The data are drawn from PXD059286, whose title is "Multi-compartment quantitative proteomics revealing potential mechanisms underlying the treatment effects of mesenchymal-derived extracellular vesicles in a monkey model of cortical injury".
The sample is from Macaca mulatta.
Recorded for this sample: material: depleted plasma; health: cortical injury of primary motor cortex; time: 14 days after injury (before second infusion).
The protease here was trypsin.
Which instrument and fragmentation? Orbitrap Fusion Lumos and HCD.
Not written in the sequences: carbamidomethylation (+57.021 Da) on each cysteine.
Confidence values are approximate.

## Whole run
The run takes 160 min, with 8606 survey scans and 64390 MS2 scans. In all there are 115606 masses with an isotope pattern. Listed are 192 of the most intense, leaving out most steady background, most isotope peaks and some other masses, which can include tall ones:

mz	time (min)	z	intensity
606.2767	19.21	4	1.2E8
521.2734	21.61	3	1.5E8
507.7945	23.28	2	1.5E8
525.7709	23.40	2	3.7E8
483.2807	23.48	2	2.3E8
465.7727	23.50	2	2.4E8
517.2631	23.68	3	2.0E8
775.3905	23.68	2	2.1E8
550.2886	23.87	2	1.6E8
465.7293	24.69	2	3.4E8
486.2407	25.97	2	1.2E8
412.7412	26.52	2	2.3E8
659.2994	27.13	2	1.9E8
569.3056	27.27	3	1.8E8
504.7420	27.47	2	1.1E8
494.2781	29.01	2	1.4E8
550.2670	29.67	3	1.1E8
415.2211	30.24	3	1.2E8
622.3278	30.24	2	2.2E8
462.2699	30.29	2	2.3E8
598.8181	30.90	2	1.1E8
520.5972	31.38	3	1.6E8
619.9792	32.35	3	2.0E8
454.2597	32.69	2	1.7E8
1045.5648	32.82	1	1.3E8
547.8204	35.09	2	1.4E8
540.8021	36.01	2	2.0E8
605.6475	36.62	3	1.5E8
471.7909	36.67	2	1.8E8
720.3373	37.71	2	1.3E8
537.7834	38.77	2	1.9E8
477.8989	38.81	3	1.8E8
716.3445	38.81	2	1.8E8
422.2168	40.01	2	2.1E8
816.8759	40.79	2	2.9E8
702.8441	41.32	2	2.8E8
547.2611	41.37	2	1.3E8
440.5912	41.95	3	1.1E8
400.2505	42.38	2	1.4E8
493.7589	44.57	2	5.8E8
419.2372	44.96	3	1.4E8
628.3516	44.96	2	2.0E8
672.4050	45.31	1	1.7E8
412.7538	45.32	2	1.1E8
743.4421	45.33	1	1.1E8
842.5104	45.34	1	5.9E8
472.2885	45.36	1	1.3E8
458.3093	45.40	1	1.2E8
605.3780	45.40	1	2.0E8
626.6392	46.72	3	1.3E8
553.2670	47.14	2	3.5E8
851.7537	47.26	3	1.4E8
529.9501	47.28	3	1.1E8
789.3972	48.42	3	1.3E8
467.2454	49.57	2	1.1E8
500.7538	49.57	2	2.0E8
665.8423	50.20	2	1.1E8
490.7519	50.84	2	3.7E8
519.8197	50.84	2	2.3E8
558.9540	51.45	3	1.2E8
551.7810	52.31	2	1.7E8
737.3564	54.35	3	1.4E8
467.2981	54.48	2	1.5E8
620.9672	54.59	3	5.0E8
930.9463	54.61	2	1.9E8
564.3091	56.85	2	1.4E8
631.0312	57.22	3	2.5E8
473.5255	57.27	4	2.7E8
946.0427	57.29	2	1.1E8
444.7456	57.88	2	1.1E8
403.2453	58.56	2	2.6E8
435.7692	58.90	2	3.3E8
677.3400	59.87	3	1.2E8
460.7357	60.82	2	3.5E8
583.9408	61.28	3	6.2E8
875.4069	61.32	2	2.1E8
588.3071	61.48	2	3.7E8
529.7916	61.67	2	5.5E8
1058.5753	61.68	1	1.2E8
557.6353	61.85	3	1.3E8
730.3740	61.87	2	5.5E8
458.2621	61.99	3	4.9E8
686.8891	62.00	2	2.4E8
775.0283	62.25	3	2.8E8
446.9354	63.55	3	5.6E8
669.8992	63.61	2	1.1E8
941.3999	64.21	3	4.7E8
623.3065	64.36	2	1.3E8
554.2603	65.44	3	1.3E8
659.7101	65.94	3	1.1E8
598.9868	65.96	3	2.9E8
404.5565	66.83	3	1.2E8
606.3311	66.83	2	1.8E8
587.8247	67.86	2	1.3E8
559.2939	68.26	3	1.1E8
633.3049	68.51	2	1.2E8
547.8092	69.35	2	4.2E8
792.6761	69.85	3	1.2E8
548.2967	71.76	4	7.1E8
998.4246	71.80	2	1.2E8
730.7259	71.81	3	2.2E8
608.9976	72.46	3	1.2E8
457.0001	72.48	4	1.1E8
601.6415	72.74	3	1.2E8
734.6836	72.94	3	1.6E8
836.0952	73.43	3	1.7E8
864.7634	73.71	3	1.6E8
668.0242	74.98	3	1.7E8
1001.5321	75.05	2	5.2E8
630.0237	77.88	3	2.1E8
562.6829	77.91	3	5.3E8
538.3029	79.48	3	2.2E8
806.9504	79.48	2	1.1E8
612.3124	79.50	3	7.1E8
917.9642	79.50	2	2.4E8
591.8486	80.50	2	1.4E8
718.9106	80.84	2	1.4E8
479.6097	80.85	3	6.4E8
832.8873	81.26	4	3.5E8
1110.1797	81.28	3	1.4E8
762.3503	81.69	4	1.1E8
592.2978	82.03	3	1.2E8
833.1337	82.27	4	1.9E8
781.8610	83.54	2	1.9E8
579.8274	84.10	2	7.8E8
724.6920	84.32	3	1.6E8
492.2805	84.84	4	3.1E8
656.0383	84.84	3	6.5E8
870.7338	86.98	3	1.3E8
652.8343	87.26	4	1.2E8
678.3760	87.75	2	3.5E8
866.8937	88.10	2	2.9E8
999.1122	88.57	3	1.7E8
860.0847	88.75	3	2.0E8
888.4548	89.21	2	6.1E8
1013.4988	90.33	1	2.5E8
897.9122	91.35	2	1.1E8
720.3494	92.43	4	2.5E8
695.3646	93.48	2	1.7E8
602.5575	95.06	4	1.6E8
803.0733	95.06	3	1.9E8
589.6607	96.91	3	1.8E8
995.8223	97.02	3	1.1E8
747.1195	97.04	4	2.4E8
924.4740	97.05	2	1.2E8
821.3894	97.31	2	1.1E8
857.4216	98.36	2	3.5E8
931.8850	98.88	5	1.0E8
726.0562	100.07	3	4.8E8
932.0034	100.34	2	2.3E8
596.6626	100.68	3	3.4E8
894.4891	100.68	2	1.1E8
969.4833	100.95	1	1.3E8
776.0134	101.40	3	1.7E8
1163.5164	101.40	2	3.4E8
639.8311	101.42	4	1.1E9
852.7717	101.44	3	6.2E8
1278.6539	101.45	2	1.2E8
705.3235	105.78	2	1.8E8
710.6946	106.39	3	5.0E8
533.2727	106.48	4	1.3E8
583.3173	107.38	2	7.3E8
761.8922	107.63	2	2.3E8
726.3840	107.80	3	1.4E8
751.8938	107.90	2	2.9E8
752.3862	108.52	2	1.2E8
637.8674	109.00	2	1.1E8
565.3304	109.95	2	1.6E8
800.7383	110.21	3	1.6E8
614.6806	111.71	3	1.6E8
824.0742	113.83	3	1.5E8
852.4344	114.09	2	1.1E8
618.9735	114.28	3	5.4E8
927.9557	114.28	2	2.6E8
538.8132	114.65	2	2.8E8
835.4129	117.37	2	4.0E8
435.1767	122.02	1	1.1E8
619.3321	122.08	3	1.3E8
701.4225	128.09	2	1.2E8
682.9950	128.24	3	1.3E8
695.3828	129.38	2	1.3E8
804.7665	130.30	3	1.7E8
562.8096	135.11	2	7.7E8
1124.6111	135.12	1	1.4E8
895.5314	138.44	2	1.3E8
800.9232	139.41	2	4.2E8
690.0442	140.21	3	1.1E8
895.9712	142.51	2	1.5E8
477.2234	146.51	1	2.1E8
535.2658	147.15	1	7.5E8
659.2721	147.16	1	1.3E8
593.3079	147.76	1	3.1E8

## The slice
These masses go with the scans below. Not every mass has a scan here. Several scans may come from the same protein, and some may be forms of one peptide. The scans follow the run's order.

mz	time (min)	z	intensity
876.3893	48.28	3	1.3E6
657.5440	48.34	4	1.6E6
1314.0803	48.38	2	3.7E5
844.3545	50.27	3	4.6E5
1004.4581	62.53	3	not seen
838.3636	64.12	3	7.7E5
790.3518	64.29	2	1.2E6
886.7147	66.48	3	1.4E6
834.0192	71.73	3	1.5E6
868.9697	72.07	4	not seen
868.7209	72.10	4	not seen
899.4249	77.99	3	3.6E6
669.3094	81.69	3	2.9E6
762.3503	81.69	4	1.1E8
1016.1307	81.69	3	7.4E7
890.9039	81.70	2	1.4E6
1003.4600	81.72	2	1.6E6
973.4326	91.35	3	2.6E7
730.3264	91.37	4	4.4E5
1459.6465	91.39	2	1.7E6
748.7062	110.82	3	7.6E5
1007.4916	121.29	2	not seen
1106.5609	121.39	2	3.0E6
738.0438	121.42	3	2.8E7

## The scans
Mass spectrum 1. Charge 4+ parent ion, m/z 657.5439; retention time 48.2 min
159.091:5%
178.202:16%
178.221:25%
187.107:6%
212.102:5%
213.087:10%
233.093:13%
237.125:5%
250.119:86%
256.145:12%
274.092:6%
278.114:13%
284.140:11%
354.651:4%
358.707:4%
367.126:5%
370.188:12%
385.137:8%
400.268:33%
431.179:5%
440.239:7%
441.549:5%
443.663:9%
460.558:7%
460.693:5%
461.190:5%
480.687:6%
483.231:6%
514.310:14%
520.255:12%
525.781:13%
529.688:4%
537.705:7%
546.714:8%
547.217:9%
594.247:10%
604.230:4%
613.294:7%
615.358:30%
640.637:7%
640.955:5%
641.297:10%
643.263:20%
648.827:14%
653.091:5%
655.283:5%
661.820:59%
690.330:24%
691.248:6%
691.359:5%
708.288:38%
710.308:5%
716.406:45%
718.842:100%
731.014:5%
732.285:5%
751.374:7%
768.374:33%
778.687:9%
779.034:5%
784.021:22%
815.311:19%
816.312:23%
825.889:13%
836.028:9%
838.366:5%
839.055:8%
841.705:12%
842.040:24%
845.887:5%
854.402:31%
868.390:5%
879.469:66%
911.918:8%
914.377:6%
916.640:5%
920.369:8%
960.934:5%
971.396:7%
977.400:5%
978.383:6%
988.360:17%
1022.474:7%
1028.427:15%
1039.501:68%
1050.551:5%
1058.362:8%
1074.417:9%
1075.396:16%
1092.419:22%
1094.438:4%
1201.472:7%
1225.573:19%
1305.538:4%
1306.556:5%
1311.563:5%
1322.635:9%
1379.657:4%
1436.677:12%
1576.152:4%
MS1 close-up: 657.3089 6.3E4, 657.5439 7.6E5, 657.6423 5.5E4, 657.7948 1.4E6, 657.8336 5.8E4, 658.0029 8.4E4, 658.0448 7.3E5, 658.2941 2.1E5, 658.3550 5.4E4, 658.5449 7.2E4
Top candidate: NYCRNPDGDVGGPWCYTTNPRK (confidence 99%)
Source protein: Plasminogen (PLG, P12545)
Marked peaks: Imm-W = 159.091, int(NP) = 212.102, int(PD) = 213.087, a2 = 250.119, int(PW-CO) = 256.145, b2 = 278.114, int(PW) = 284.140, b5 2+ = 354.651, y6 2+ = 358.707, int(PDGD) = 385.137, y3 = 400.268, y7 2+ = 440.239, y10 3+ = 441.549, y11 3+ = 460.558, b7 2+ = 460.693, b7 2+ isotope = 461.190, b8-NH3 2+ = 480.687, int(RNPD) = 483.231, y4 = 514.310, y8 2+ = 520.255, b9-H2O 2+ = 537.705, b9 2+ = 546.714, b9 2+ isotope = 547.217, b4 = 594.247, y9 2+ = 613.294, y5 = 615.358, y10 2+ = 661.820, y11 2+ = 690.330, b5 = 708.288, y6 = 716.406, y12 2+ = 718.842, y13 2+ = 768.374, y20 3+ = 784.021, y14 2+ = 825.889, y15-NH3 2+ = 845.887, y15 2+ = 854.402, y7 = 879.469, y16 2+ = 911.918, b7 = 920.369, b8 = 977.400, y8-NH3 = 1022.474, y8 = 1039.501, b9-H2O = 1074.417, b9-NH3 = 1075.396, b9 = 1092.419, y9 = 1225.573, b12 = 1305.538, y10 = 1322.635, y11 = 1379.657, y12 = 1436.677

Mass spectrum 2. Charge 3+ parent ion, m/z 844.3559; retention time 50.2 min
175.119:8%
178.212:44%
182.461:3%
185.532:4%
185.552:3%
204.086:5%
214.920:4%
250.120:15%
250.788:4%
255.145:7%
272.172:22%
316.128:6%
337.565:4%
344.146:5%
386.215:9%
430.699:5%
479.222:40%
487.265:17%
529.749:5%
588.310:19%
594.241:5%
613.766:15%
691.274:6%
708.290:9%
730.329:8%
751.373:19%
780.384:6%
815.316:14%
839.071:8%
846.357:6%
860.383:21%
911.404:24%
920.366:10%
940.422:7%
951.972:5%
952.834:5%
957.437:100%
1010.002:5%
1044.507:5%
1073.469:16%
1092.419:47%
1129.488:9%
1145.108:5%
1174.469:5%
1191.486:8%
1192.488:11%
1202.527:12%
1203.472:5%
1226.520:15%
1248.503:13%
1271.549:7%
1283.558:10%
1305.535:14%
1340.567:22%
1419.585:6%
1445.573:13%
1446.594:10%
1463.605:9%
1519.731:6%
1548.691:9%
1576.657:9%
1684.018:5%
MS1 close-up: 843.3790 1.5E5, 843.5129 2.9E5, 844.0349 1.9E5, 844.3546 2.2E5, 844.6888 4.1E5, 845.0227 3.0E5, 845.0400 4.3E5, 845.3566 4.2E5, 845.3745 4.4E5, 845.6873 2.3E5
Against scan 1, the neutral mass is about 96.10 Da lighter. Shared peaks include scan 1's b4, b5, b7, b9 and b12. Shifted by that mass, divided by the ion's charge: scan 1's y9 to 1129.488 (y8 here), y10 to 1226.520 (y9 here), y10 2+ to 613.766 (y9 2+ here), y11 to 1283.558 (y10 here), y12 to 1340.567 (y11 here).
Top candidate: NYCRNPDGDVGGPW[Dioxidation]CYTTNPR (confidence 90%)
Source protein: Plasminogen (PLG, P12545)
Marked peaks: y1 = 175.119, a2 = 250.120, y2-NH3 = 255.145, y2 = 272.172, int(PW[Dioxidation]) = 316.128, y3 = 386.215, y4 = 487.265, y5 = 588.310, b4 = 594.241, y9 2+ = 613.766, b5 = 708.290, y6 = 751.373, y7 = 911.404, b7 = 920.366, b9 = 1092.419, y8 = 1129.488, b10-NH3 = 1174.469, b10 = 1191.486, b10 isotope = 1192.488, y9 = 1226.520, b11 = 1248.503, y10 = 1283.558, b12 = 1305.535, y11 = 1340.567

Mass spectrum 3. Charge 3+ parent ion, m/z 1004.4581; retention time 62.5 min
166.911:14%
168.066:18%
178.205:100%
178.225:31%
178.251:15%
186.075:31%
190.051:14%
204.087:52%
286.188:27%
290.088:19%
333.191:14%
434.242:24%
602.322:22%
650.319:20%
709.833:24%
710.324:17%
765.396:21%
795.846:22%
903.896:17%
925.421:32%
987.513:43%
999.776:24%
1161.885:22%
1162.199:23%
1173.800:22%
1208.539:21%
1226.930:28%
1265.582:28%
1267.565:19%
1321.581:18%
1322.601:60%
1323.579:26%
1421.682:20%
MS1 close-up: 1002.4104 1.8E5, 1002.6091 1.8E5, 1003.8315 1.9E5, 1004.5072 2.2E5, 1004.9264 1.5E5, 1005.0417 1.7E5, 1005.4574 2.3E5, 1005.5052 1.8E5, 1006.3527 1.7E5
Top candidate: AGLEKNYCRNPDGDVGGPWCYTTNPR[Methyl] (confidence 40%)
Source protein: Plasminogen (PLG, P12545), if the peptide is right
Marked peaks: y2 = 286.188, y5 = 602.322, b12 2+ = 709.833, y6 = 765.396, b14 2+ = 795.846, y7 = 925.421, y9 = 1208.539, y10 = 1265.582, y11 = 1322.601, y12 = 1421.682

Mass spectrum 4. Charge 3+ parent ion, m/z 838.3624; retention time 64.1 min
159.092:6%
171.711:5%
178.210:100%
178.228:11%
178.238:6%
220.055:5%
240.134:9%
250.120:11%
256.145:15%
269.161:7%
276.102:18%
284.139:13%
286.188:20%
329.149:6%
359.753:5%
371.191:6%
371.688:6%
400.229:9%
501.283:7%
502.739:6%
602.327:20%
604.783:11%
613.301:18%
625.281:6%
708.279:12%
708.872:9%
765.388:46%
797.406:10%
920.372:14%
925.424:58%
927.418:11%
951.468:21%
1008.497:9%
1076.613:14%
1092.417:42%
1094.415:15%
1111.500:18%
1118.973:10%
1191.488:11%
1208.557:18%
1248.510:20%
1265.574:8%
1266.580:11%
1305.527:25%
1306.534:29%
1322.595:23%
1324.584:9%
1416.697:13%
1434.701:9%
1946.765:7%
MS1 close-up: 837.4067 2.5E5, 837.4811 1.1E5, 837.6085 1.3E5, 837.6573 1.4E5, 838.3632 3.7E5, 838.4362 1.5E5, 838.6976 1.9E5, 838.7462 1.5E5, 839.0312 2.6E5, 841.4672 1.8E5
Compared with scan 2, this peptide measures about 17.98 Da lighter. Shared peaks include that scan's b5, b7, b9, b10, b11 and b12. Moved by the same mass, divided by the ion's charge: scan 2's y8 to 1111.500, y9 to 1208.557, y9 2+ to 604.783, y10 to 1265.574, y11 to 1322.595.
Top candidate: NYCRNPDGDVGGPWCYTTNPR[Methyl] (confidence 90%)
Source protein: Plasminogen (PLG, P12545)
Marked peaks: Imm-W = 159.092, a2 = 250.120, int(PW-CO) = 256.145, y2-NH3 = 269.161, int(PW) = 284.139, y2 = 286.188, y3 = 400.229, y4 = 501.283, y5 = 602.327, y9 2+ = 604.783, b5 = 708.279, y6 = 765.388, b7 = 920.372, y7 = 925.424, b9 = 1092.417, y8 = 1111.500, b10 = 1191.488, y9 = 1208.557, b11 = 1248.510, y10 = 1265.574, y10 isotope = 1266.580, b12 = 1305.527, b12 isotope = 1306.534, y11 = 1322.595

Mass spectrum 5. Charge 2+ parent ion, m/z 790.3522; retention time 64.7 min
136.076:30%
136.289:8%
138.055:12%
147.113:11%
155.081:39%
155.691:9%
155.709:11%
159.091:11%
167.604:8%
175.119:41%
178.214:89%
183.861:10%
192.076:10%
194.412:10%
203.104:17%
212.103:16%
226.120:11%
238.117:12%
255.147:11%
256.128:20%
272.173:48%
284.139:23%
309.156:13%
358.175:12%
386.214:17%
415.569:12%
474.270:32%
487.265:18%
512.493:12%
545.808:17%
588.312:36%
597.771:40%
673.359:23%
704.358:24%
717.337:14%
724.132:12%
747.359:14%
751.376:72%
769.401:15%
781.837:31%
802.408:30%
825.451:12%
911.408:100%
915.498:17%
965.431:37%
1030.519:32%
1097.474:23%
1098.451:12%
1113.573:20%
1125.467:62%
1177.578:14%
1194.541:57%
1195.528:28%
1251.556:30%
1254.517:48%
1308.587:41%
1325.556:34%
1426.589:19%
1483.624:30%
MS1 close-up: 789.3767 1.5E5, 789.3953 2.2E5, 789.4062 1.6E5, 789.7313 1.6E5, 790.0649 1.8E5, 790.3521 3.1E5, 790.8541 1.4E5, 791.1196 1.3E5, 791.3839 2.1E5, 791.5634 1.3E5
Compared with scan 2, the neutral mass is about 951.36 Da lighter. The peaks in common include scan 2's y1, y2, y3, y4, y5, y6 and y7.
Top candidate: GDVGGPWCYTTNPR (confidence 99%)
Source protein: Plasminogen (PLG, P12545)
Marked peaks: Imm-Y = 136.076, Imm-W = 159.091, y1 = 175.119, int(GGP) = 212.103, y2-NH3 = 255.147, y2 = 272.173, y3 = 386.214, y4 = 487.265, y5 = 588.312, y9 2+ = 597.771, y6 = 751.376, p-NH3 2+ = 781.837, y7 = 911.408, y8 = 1097.474, y9 = 1194.541, y10 = 1251.556, y11 = 1308.587

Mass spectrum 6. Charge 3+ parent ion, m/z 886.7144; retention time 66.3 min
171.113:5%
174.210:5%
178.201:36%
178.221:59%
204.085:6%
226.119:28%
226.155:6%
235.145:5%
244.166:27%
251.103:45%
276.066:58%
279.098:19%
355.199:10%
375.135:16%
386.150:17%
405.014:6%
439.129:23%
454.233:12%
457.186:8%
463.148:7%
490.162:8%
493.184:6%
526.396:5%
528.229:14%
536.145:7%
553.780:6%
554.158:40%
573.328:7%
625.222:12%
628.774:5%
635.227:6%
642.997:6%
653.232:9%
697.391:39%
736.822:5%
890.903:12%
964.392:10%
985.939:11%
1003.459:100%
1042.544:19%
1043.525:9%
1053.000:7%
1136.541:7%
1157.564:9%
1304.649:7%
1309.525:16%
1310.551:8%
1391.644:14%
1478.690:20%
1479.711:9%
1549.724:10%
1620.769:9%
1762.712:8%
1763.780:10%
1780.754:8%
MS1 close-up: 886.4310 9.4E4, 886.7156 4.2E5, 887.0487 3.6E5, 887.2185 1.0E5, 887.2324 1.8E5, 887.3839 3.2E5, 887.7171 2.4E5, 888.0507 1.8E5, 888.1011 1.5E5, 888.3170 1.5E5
Top candidate: DYCDVPQCAASSFDCGKPQVEPK (confidence 99%)
Source protein: Plasminogen (PLG, P12545)
Marked peaks: int(PQ) = 226.119, y2-H2O = 226.155, y2 = 244.166, a2 = 251.103, int(CD) = 276.066, b2 = 279.098, y3-H2O = 355.199, int(CDV) = 375.135, int(PQC) = 386.150, b3 = 439.129, int(PQVE) = 454.233, int(PQCA) = 457.186, int(PQCAA) = 528.229, b4-H2O = 536.145, b4 = 554.158, b5 = 653.232, y6 = 697.391, y16 2+ = 890.903, y18 2+ = 1003.459, y9 = 1042.544, y19 2+ = 1053.000, y10 = 1157.564, y11 = 1304.649, y12 = 1391.644, y13 = 1478.690, y14 = 1549.724, y15 = 1620.769, y16-NH3 = 1763.780

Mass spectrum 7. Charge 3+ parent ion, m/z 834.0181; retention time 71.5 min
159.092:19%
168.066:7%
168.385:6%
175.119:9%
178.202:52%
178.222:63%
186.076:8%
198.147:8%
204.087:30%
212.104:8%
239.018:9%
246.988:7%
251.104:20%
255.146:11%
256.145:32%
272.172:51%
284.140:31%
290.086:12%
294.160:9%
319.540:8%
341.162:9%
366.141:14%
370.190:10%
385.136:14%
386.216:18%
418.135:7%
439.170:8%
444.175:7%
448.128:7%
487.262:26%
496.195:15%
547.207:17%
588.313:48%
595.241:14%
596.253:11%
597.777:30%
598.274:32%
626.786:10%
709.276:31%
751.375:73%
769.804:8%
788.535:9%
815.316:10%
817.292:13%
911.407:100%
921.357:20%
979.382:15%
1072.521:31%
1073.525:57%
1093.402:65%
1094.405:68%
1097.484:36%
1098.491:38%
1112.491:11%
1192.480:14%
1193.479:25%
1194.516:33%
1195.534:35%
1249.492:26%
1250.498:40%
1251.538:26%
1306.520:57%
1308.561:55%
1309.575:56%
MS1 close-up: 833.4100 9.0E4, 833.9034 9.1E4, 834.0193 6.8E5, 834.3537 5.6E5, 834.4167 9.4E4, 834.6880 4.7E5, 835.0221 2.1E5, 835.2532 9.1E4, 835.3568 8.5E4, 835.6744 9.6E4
Compared with scan 2, the neutral mass is about 31.01 Da lighter. Recurring here: that scan's y1, y2, y3, y4, y5, y6 and y7.
Top candidate: N[Deamidated]YCRNPDGDVGGPWCYTTNPR (confidence 55%); or NYCRN[Deamidated]PDGDVGGPWCYTTNPR (confidence 40%)
The doubt is over which residue is modified.
Source protein: Plasminogen (PLG, P12545)
Marked peaks, taking the likeliest candidate: Imm-W = 159.092, y1 = 175.119, int(NP) = 212.104, a2 = 251.104, y2-NH3 = 255.146, int(PW-CO) = 256.145, y2 = 272.172, int(PW) = 284.140, int(GPW) = 341.162, int(PDGD) = 385.136, y3 = 386.216, int(PWC) = 444.175, y4 = 487.262, b9 2+ = 547.207, y5 = 588.313, y9 2+ = 597.777, y9 2+ isotope = 598.274, b5 = 709.276, y6 = 751.375, y7 = 911.407, b7 = 921.357, b9 = 1093.402, b9 isotope = 1094.405, y8 = 1097.484, y8 isotope = 1098.491, b10 = 1192.480, b11 = 1249.492, b11 isotope = 1250.498, y10 = 1251.538, b12 = 1306.520, y11 = 1308.561, y11 isotope = 1309.575

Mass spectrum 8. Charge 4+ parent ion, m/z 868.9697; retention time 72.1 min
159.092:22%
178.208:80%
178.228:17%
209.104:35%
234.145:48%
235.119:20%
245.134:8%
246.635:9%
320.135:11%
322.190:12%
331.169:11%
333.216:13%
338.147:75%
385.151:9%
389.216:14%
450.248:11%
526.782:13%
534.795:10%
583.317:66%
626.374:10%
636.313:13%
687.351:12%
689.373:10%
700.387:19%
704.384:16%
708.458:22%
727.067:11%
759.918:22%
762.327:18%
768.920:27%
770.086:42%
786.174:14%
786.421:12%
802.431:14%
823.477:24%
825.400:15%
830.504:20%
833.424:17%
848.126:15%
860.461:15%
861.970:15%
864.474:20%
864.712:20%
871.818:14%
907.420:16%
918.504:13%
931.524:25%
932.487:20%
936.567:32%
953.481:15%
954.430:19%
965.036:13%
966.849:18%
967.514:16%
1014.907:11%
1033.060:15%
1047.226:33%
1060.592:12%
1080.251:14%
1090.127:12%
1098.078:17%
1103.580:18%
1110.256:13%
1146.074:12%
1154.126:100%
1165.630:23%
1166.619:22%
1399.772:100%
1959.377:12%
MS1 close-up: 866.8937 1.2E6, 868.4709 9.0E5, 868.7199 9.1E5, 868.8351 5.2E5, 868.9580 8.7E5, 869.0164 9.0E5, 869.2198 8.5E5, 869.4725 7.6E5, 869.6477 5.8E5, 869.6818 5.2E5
Top candidate: SSRPSFYKVILGAHREVHLEPHVQEIEVSK isolated at M+1 (confidence 85%)
Source protein: Plasminogen (PLG, P12545)
Marked peaks: y2 = 234.145, b3 = 331.169, y3 = 333.216, b10 3+ = 389.216, b9 2+ = 526.782, y9 2+ = 534.795, b10 2+ = 583.317, y6-NH3 = 687.351, y17 3+ = 689.373, y6 = 704.384, y27 4+ = 786.174, y27 4+ isotope = 786.421, b7 = 825.400, p-NH3 4+ = 864.474, y8 = 931.524, b8 = 953.481, b18 2+ = 1033.060, b27 3+ = 1047.226, b28 3+ = 1080.251, b20 2+ = 1154.126, b10 = 1165.630

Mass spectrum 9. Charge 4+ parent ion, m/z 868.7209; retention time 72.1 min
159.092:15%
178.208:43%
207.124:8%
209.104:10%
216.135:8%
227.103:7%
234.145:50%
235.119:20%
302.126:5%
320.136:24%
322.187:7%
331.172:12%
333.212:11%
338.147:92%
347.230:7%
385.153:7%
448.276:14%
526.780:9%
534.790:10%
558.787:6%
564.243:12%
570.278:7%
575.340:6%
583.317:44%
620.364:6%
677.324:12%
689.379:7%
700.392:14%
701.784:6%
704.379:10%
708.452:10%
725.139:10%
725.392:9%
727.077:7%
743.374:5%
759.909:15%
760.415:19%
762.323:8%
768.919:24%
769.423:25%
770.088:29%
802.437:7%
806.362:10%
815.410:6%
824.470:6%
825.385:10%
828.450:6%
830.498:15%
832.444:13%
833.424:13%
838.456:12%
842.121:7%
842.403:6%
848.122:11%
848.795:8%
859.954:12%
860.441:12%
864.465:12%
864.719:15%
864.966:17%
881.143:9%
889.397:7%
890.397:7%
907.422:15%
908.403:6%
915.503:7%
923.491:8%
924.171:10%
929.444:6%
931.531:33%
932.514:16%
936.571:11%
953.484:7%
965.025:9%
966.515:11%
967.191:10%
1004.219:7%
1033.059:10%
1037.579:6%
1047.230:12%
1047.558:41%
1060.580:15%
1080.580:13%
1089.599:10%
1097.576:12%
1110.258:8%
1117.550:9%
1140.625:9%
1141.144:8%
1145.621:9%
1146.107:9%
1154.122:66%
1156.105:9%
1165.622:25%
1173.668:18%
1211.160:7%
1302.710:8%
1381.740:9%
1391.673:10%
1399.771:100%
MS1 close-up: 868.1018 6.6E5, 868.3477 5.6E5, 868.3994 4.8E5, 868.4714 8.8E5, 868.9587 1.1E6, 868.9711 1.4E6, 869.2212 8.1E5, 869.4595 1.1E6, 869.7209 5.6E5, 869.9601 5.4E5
Top candidate: SSRPSFYKVILGAHREVHLEPHVQEIEVSK (confidence 99%)
Source protein: Plasminogen (PLG, P12545)
Marked peaks: y2-H2O = 216.135, y2 = 234.145, b3 = 331.172, y3 = 333.212, b9 2+ = 526.780, y9 2+ = 534.790, y5 = 575.340, b10 2+ = 583.317, y6 = 704.379, y7-NH3 = 815.410, b7 = 825.385, y7 = 832.444, p-NH3 4+ = 864.465, p-NH3 4+ isotope = 864.719, p-NH3 4+ 2nd isotope = 864.966, b24 3+ = 923.491, b8 = 953.484, y16 2+ = 965.025, b25 3+ = 966.515, b26 3+ = 1004.219, b18 2+ = 1033.059, b27 3+ = 1047.230, b27 3+ isotope = 1047.558, b19-H2O 2+ = 1080.580, b19 2+ = 1089.599, y19 2+ = 1097.576, b20-NH3 2+ = 1145.621, b20 2+ = 1154.122, b10 = 1165.622

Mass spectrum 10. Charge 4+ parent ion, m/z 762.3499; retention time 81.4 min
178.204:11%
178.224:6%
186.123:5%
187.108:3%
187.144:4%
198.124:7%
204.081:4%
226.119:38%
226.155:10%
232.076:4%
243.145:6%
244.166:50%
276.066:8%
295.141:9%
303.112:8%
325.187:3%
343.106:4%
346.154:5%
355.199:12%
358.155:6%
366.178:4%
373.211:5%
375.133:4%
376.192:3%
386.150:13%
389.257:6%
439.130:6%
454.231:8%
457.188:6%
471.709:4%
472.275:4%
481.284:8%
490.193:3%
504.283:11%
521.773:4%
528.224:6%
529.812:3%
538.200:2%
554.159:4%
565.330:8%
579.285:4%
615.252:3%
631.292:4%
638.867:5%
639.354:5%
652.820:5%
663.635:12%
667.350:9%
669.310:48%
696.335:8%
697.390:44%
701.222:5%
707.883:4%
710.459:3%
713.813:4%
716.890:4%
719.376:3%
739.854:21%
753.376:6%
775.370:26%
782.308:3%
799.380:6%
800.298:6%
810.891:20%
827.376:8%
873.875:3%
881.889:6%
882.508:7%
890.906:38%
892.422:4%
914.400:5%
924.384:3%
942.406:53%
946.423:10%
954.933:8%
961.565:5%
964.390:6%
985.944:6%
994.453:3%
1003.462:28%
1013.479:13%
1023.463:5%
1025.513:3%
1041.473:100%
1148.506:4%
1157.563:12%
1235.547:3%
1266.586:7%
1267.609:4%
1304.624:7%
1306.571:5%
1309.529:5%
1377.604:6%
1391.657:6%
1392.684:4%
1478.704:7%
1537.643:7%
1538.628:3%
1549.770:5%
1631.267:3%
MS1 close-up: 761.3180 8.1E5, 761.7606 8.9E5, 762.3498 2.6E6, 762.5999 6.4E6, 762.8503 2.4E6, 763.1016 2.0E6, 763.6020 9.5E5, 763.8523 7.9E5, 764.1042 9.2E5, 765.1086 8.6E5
Against scan 6, the neutral mass is about 388.25 Da heavier. Recurring here: scan 6's y2, y6, y10, y11, y12, y13, y16 2+ and y18 2+. Moved by the same mass: that scan's b2 to 667.350 (b5 here), b3 to 827.376 (b6 here), b4 to 942.406 (b7 here), b5 to 1041.473 (b8 here).
Top candidate: KLFDYCDVPQCAASSFDCGKPQVEPK (confidence 99%)
Source protein: Plasminogen (PLG, P12545)
Marked peaks: b3-H2O 2+ = 186.123, y3 2+ = 187.108, int(PQ-CO) = 198.124, int(CA-CO) = 204.081, int(PQ) = 226.119, y2-H2O = 226.155, int(CA) = 232.076, y2 = 244.166, int(CD) = 276.066, int(CAA) = 303.112, int(VPQ) = 325.187, int(CGK) = 346.154, y3-H2O = 355.199, y3 = 373.211, int(CDV) = 375.133, int(PQC) = 386.150, b3 = 389.257, int(DYC) = 439.130, int(PQVE) = 454.231, int(PQCA) = 457.188, b7 2+ = 471.709, y4 = 472.275, b4 = 504.283, y9 2+ = 521.773, int(PQCAA) = 528.224, int(YCDV) = 538.200, int(DYCD) = 554.159, y10 2+ = 579.285, a5 = 639.354, y11 2+ = 652.820, b5 = 667.350, y18 3+ = 669.310, y12 2+ = 696.335, y6 = 697.390, b11 2+ = 713.813, y13 2+ = 739.854, y14 2+ = 775.370, a6 = 799.380, y15 2+ = 810.891, b6 = 827.376, y8 = 882.508, y16 2+ = 890.906, b7 = 942.406, y17-NH3 2+ = 946.423, y17 2+ = 954.933, y18-H2O 2+ = 994.453, y18 2+ = 1003.462, a8 = 1013.479, b8-H2O = 1023.463, y9-NH3 = 1025.513, b8 = 1041.473, y10 = 1157.563, b10 = 1266.586, y11 = 1304.624, y12 = 1391.657, y13 = 1478.704

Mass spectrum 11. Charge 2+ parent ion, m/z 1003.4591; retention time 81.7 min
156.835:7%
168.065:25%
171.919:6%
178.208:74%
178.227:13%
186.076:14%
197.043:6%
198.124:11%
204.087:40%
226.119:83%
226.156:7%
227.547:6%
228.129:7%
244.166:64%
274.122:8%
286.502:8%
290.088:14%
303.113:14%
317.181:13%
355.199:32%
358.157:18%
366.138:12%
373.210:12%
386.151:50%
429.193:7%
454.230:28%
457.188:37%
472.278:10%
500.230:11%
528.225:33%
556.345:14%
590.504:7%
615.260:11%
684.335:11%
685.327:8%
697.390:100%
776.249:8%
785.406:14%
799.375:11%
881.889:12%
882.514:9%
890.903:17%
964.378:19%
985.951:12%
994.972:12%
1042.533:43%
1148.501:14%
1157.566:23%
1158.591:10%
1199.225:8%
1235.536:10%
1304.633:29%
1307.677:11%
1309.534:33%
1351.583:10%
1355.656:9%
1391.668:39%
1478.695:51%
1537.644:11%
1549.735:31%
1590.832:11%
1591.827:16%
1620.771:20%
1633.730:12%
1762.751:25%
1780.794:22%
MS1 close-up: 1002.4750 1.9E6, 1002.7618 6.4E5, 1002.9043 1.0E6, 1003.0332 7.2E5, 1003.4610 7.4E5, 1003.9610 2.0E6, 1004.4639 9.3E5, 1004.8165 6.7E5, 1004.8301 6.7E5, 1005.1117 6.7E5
Against scan 6, this peptide measures about 652.22 Da lighter. Recurring here: that scan's y9, y10, y11, y12, y13, y14, y15 and y16 2+.
Top candidate: PQCAASSFDCGKPQVEPK (confidence 99%)
Source protein: Plasminogen (PLG, P12545)
Marked peaks: a2 = 198.124, b2 = 226.119, y2-H2O = 226.156, y2 = 244.166, int(CAA) = 303.113, y3-H2O = 355.199, a3 = 358.157, y3 = 373.210, b3 = 386.151, a4 = 429.193, int(PQVE) = 454.230, b4 = 457.188, y4 = 472.278, a5 = 500.230, b5 = 528.225, b6 = 615.260, y6 = 697.390, b16 2+ = 881.889, y8 = 882.514, y16 2+ = 890.903, b9 = 964.378, y9 = 1042.533, y10 = 1157.566, y11 = 1304.633, b12 = 1309.534, y12 = 1391.668, y13 = 1478.695, y14 = 1549.735, y15 = 1620.771, b15 = 1633.730, b16 = 1762.751, y16 = 1780.794

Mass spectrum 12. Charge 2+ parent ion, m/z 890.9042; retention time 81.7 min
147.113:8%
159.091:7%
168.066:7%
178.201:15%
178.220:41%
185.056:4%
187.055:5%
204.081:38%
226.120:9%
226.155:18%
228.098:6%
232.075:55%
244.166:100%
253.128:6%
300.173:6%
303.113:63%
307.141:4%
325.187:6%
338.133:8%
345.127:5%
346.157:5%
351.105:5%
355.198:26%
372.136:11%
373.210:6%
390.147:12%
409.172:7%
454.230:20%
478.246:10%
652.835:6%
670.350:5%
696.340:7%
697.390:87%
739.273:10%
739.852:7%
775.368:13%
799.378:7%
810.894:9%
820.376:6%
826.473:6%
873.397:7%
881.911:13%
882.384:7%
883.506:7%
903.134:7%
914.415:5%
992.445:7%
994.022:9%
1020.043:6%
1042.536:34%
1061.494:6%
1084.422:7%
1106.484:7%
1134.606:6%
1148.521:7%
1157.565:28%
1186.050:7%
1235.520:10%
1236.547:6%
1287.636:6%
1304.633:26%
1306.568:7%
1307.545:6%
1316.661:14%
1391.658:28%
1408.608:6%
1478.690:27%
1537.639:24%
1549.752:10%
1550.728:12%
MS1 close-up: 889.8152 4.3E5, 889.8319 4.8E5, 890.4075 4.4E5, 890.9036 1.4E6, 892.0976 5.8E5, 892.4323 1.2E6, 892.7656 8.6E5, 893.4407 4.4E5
Relative to scan 11, the neutral mass is about 225.11 Da lighter. The two peak together, so the shorter may have broken off the longer in the ion source. Recurring here: scan 11's y3, y6, y9, y10, y11, y12, y13 and y14. Shifted by that mass: scan 11's b4 to 232.075 (b2 here), b5 to 303.113 (b3 here), b6 to 390.147 (b4 here), b9 to 739.273 (b7 here), b12 to 1084.422 (b10 here).
Top candidate: CAASSFDCGKPQVEPK (confidence 99%)
Source protein: Plasminogen (PLG, P12545)
Marked peaks: y1 = 147.113, a2 = 204.081, int(PQ) = 226.120, y2-H2O = 226.155, b2 = 232.075, y2 = 244.166, b3 = 303.113, int(PQV) = 325.187, int(CGK) = 346.157, y3-H2O = 355.198, b4-H2O = 372.136, y3 = 373.210, b4 = 390.147, int(PQVE) = 454.230, y12 2+ = 696.340, y6 = 697.390, b7 = 739.273, y13 2+ = 739.852, y14 2+ = 775.368, y15 2+ = 810.894, p-NH3 2+ = 882.384, y9 = 1042.536, b10 = 1084.422, y10 = 1157.565, y11 = 1304.633, y12 = 1391.658, b13 = 1408.608, y13 = 1478.690, b14 = 1537.639, y14 = 1549.752

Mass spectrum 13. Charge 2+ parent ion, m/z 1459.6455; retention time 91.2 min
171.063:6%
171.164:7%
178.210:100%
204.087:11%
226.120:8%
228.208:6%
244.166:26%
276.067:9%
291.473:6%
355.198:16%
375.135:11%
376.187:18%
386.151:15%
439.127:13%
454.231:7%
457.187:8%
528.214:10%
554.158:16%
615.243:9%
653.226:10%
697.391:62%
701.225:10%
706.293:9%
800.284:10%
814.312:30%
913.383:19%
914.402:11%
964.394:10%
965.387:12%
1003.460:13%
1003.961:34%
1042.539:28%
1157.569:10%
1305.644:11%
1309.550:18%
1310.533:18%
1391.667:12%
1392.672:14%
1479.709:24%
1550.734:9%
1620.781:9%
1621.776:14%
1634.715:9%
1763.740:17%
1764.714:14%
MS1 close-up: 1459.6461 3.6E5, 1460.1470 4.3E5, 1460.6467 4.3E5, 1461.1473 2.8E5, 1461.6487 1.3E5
Relative to scan 10, this peptide measures about 128.09 Da lighter. Recurring here: that scan's y2, y6, y10, y12 and y18 2+. Shifted by that mass: scan 10's b4 to 376.187 (b3 here), b7 to 814.312 (b6 here), b8 to 913.383 (b7 here).
Top candidate: LFDYCDVPQCAASSFDCGKPQVEPK (confidence 90%)
Source protein: Plasminogen (PLG, P12545)
Marked peaks: y2 = 244.166, y3-H2O = 355.198, int(CDV) = 375.135, b3 = 376.187, int(PQC) = 386.151, int(DYC) = 439.127, int(PQVE) = 454.231, int(PQCA) = 457.187, int(DYCD) = 554.158, y6 = 697.391, b6 = 814.312, b7 = 913.383, y18 2+ = 1003.460, y9 = 1042.539, y10 = 1157.569, y12 = 1391.667, y12 isotope = 1392.672, y15 = 1620.781, y15 isotope = 1621.776

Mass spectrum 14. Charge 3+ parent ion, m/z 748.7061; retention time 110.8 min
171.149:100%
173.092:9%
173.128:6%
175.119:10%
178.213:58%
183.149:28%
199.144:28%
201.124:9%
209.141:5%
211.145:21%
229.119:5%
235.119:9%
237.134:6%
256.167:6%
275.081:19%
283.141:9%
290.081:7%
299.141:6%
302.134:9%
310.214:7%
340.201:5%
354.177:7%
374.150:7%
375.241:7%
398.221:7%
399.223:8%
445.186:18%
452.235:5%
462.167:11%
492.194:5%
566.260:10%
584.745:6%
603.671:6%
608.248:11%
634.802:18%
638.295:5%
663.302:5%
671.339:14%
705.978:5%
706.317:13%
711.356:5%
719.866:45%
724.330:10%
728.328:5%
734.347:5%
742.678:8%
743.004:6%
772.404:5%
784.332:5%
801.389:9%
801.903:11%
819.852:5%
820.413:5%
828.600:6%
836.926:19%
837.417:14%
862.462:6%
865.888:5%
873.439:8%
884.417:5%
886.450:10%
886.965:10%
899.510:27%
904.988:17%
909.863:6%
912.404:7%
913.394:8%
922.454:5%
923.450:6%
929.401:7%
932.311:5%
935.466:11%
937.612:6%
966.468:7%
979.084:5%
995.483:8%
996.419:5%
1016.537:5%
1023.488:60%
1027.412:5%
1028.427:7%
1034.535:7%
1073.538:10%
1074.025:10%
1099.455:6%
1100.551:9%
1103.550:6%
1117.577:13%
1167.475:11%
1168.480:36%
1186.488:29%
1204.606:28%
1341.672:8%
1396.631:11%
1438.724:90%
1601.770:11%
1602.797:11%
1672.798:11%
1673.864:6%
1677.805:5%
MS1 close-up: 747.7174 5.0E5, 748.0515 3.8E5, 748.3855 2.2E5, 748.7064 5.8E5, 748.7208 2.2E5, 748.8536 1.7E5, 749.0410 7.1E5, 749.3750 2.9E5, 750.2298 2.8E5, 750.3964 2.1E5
Top candidate: VVGGCVAYPHSW[Dioxidation]PWQISLR (confidence 90%)
Source protein: Plasminogen (PLG, P12545)
Marked peaks: a2 = 171.149, int(IS-CO) = 173.128, y1 = 175.119, b2 = 199.144, int(IS) = 201.124, int(PH) = 235.119, b3 = 256.167, int(GGC) = 275.081, int(VGGC) = 374.150, y3 = 375.241, y10 2+ = 671.339, y11-NH3 2+ = 711.356, y11 2+ = 719.866, y12 2+ = 801.389, y13 2+ = 836.926, y14 2+ = 886.450, y7 = 899.510, y15 2+ = 966.468, y17 2+ = 1023.488, y8-NH3 = 1100.551, y8 = 1117.577, y9 = 1204.606, y10 = 1341.672, y11 = 1438.724, y12 = 1601.770

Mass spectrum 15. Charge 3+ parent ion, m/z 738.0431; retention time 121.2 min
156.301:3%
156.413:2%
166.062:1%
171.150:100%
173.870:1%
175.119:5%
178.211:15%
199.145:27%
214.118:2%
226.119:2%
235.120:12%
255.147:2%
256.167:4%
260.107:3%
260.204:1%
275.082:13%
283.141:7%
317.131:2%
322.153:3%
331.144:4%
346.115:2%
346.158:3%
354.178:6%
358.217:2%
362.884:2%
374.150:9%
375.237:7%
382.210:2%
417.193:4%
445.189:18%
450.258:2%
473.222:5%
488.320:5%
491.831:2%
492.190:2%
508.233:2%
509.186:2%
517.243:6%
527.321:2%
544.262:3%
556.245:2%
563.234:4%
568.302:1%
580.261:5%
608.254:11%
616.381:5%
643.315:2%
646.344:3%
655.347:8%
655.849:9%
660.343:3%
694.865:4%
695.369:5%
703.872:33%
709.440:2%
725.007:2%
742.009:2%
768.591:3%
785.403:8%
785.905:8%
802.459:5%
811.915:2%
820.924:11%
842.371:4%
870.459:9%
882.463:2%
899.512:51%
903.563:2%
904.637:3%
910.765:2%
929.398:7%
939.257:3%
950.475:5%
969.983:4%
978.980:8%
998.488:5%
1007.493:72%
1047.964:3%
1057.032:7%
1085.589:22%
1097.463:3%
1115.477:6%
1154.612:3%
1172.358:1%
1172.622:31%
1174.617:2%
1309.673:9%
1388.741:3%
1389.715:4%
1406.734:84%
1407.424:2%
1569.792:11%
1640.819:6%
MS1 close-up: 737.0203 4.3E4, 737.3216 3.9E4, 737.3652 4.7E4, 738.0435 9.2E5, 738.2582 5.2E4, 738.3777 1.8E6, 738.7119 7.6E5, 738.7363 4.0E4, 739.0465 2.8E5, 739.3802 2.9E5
Compared with scan 14, this peptide measures about 31.99 Da lighter. Recurring here: scan 14's b2, b3, y1, y3 and y7. Shifted by that mass, divided by the ion's charge: scan 14's y8 to 1085.589, y9 to 1172.622, y10 to 1309.673, y10 2+ to 655.347, y11 to 1406.734.
Top candidate: VVGGCVAYPHSWPWQISLR (confidence 99%)
Source protein: Plasminogen (PLG, P12545)
Marked peaks: a2 = 171.150, y1 = 175.119, b2 = 199.145, int(VGG) = 214.118, int(PH) = 235.120, b3 = 256.167, int(CV) = 260.107, int(GGC) = 275.082, int(GCV) = 317.131, int(PHS) = 322.153, int(CVA) = 331.144, int(VGGC) = 374.150, y3 = 375.237, y7 2+ = 450.258, b5 = 473.222, y4 = 488.320, int(PHSW) = 508.233, y5 = 616.381, b7 = 643.315, y10-H2O 2+ = 646.344, y10 2+ = 655.347, y10 2+ isotope = 655.849, y11-H2O 2+ = 694.865, y11-NH3 2+ = 695.369, y11 2+ = 703.872, y12 2+ = 785.403, y12 2+ isotope = 785.905, y6 = 802.459, y13-H2O 2+ = 811.915, y13 2+ = 820.924, y14 2+ = 870.459, y7 = 899.512, y15 2+ = 950.475, y16-H2O 2+ = 969.983, y16 2+ = 978.980, y17-H2O 2+ = 998.488, y17 2+ = 1007.493, y18 2+ = 1057.032, y8 = 1085.589, y9-H2O = 1154.612, y9 = 1172.622, y10 = 1309.673, y11-H2O = 1388.741, y11-NH3 = 1389.715, y11 = 1406.734, y12 = 1569.792, y13 = 1640.819

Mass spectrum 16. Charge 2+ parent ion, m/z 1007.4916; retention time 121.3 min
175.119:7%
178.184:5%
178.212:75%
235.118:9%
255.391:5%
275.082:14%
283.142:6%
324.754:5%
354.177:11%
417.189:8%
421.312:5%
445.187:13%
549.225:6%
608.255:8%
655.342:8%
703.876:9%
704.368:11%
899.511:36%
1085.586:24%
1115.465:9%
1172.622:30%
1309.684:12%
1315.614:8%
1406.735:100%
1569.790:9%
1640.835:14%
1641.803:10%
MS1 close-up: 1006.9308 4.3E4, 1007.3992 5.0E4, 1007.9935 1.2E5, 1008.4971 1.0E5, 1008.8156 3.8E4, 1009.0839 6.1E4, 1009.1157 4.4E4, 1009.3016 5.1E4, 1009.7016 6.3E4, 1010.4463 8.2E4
Relative to scan 15, the neutral mass is about 198.14 Da lighter. Recurring here: scan 15's y8, y9, y10, y10 2+, y11, y11 2+, y12 and y13. Moved by the same mass: scan 15's b5 to 275.082 (b3 here), b7 to 445.187 (b5 here).
Top candidate: GGCVAYPHSWPWQISLR (confidence 99%)
Source protein: Plasminogen (PLG, P12545)
Marked peaks: y1 = 175.119, int(PH) = 235.118, b3 = 275.082, a5 = 417.189, b5 = 445.187, b6 = 608.255, y10 2+ = 655.342, y11 2+ = 703.876, y7 = 899.511, y8 = 1085.586, b10 = 1115.465, y9 = 1172.622, y10 = 1309.684, y11 = 1406.735, y12 = 1569.790, y13 = 1640.835

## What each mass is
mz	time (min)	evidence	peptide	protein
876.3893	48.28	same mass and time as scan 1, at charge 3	NYCRNPDGDVGGPWCYTTNPRK	PLG
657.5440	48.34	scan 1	NYCRNPDGDVGGPWCYTTNPRK	PLG
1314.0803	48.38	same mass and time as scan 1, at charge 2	NYCRNPDGDVGGPWCYTTNPRK	PLG
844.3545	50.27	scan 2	NYCRNPDGDVGGPW[Dioxidation]CYTTNPR	PLG
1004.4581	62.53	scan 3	AGLEKNYCRNPDGDVGGPWCYTTNPR[Methyl] (only a guess)	PLG, if the peptide is right
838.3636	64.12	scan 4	NYCRNPDGDVGGPWCYTTNPR[Methyl]	PLG
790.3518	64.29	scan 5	GDVGGPWCYTTNPR	PLG
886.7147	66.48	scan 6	DYCDVPQCAASSFDCGKPQVEPK	PLG
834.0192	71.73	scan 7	N[Deamidated]YCRNPDGDVGGPWCYTTNPR (site uncertain)	PLG
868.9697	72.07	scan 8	SSRPSFYKVILGAHREVHLEPHVQEIEVSK isolated at M+1	PLG
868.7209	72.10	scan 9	SSRPSFYKVILGAHREVHLEPHVQEIEVSK	PLG
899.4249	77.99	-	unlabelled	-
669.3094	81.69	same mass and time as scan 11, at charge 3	PQCAASSFDCGKPQVEPK	PLG
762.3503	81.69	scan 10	KLFDYCDVPQCAASSFDCGKPQVEPK	PLG
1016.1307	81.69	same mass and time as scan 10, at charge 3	KLFDYCDVPQCAASSFDCGKPQVEPK	PLG
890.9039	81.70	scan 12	CAASSFDCGKPQVEPK	PLG
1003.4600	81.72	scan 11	PQCAASSFDCGKPQVEPK	PLG
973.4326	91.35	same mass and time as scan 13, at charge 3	LFDYCDVPQCAASSFDCGKPQVEPK	PLG
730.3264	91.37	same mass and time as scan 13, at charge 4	LFDYCDVPQCAASSFDCGKPQVEPK	PLG
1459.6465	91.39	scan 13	LFDYCDVPQCAASSFDCGKPQVEPK	PLG
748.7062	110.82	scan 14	VVGGCVAYPHSW[Dioxidation]PWQISLR	PLG
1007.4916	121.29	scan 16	GGCVAYPHSWPWQISLR	PLG
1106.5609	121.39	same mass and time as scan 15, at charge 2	VVGGCVAYPHSWPWQISLR	PLG
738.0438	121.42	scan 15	VVGGCVAYPHSWPWQISLR	PLG

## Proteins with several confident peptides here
- Scans 1, 2, 4, 5, 6, 7, 8, 9, 10, 11, 12, 13, 14, 15 and 16: 11 peptides of Plasminogen (PLG, P12545). These scans cover residues 529-575, 581-599 and 627-656 of its 810 residues. Scan 3 may belong here too.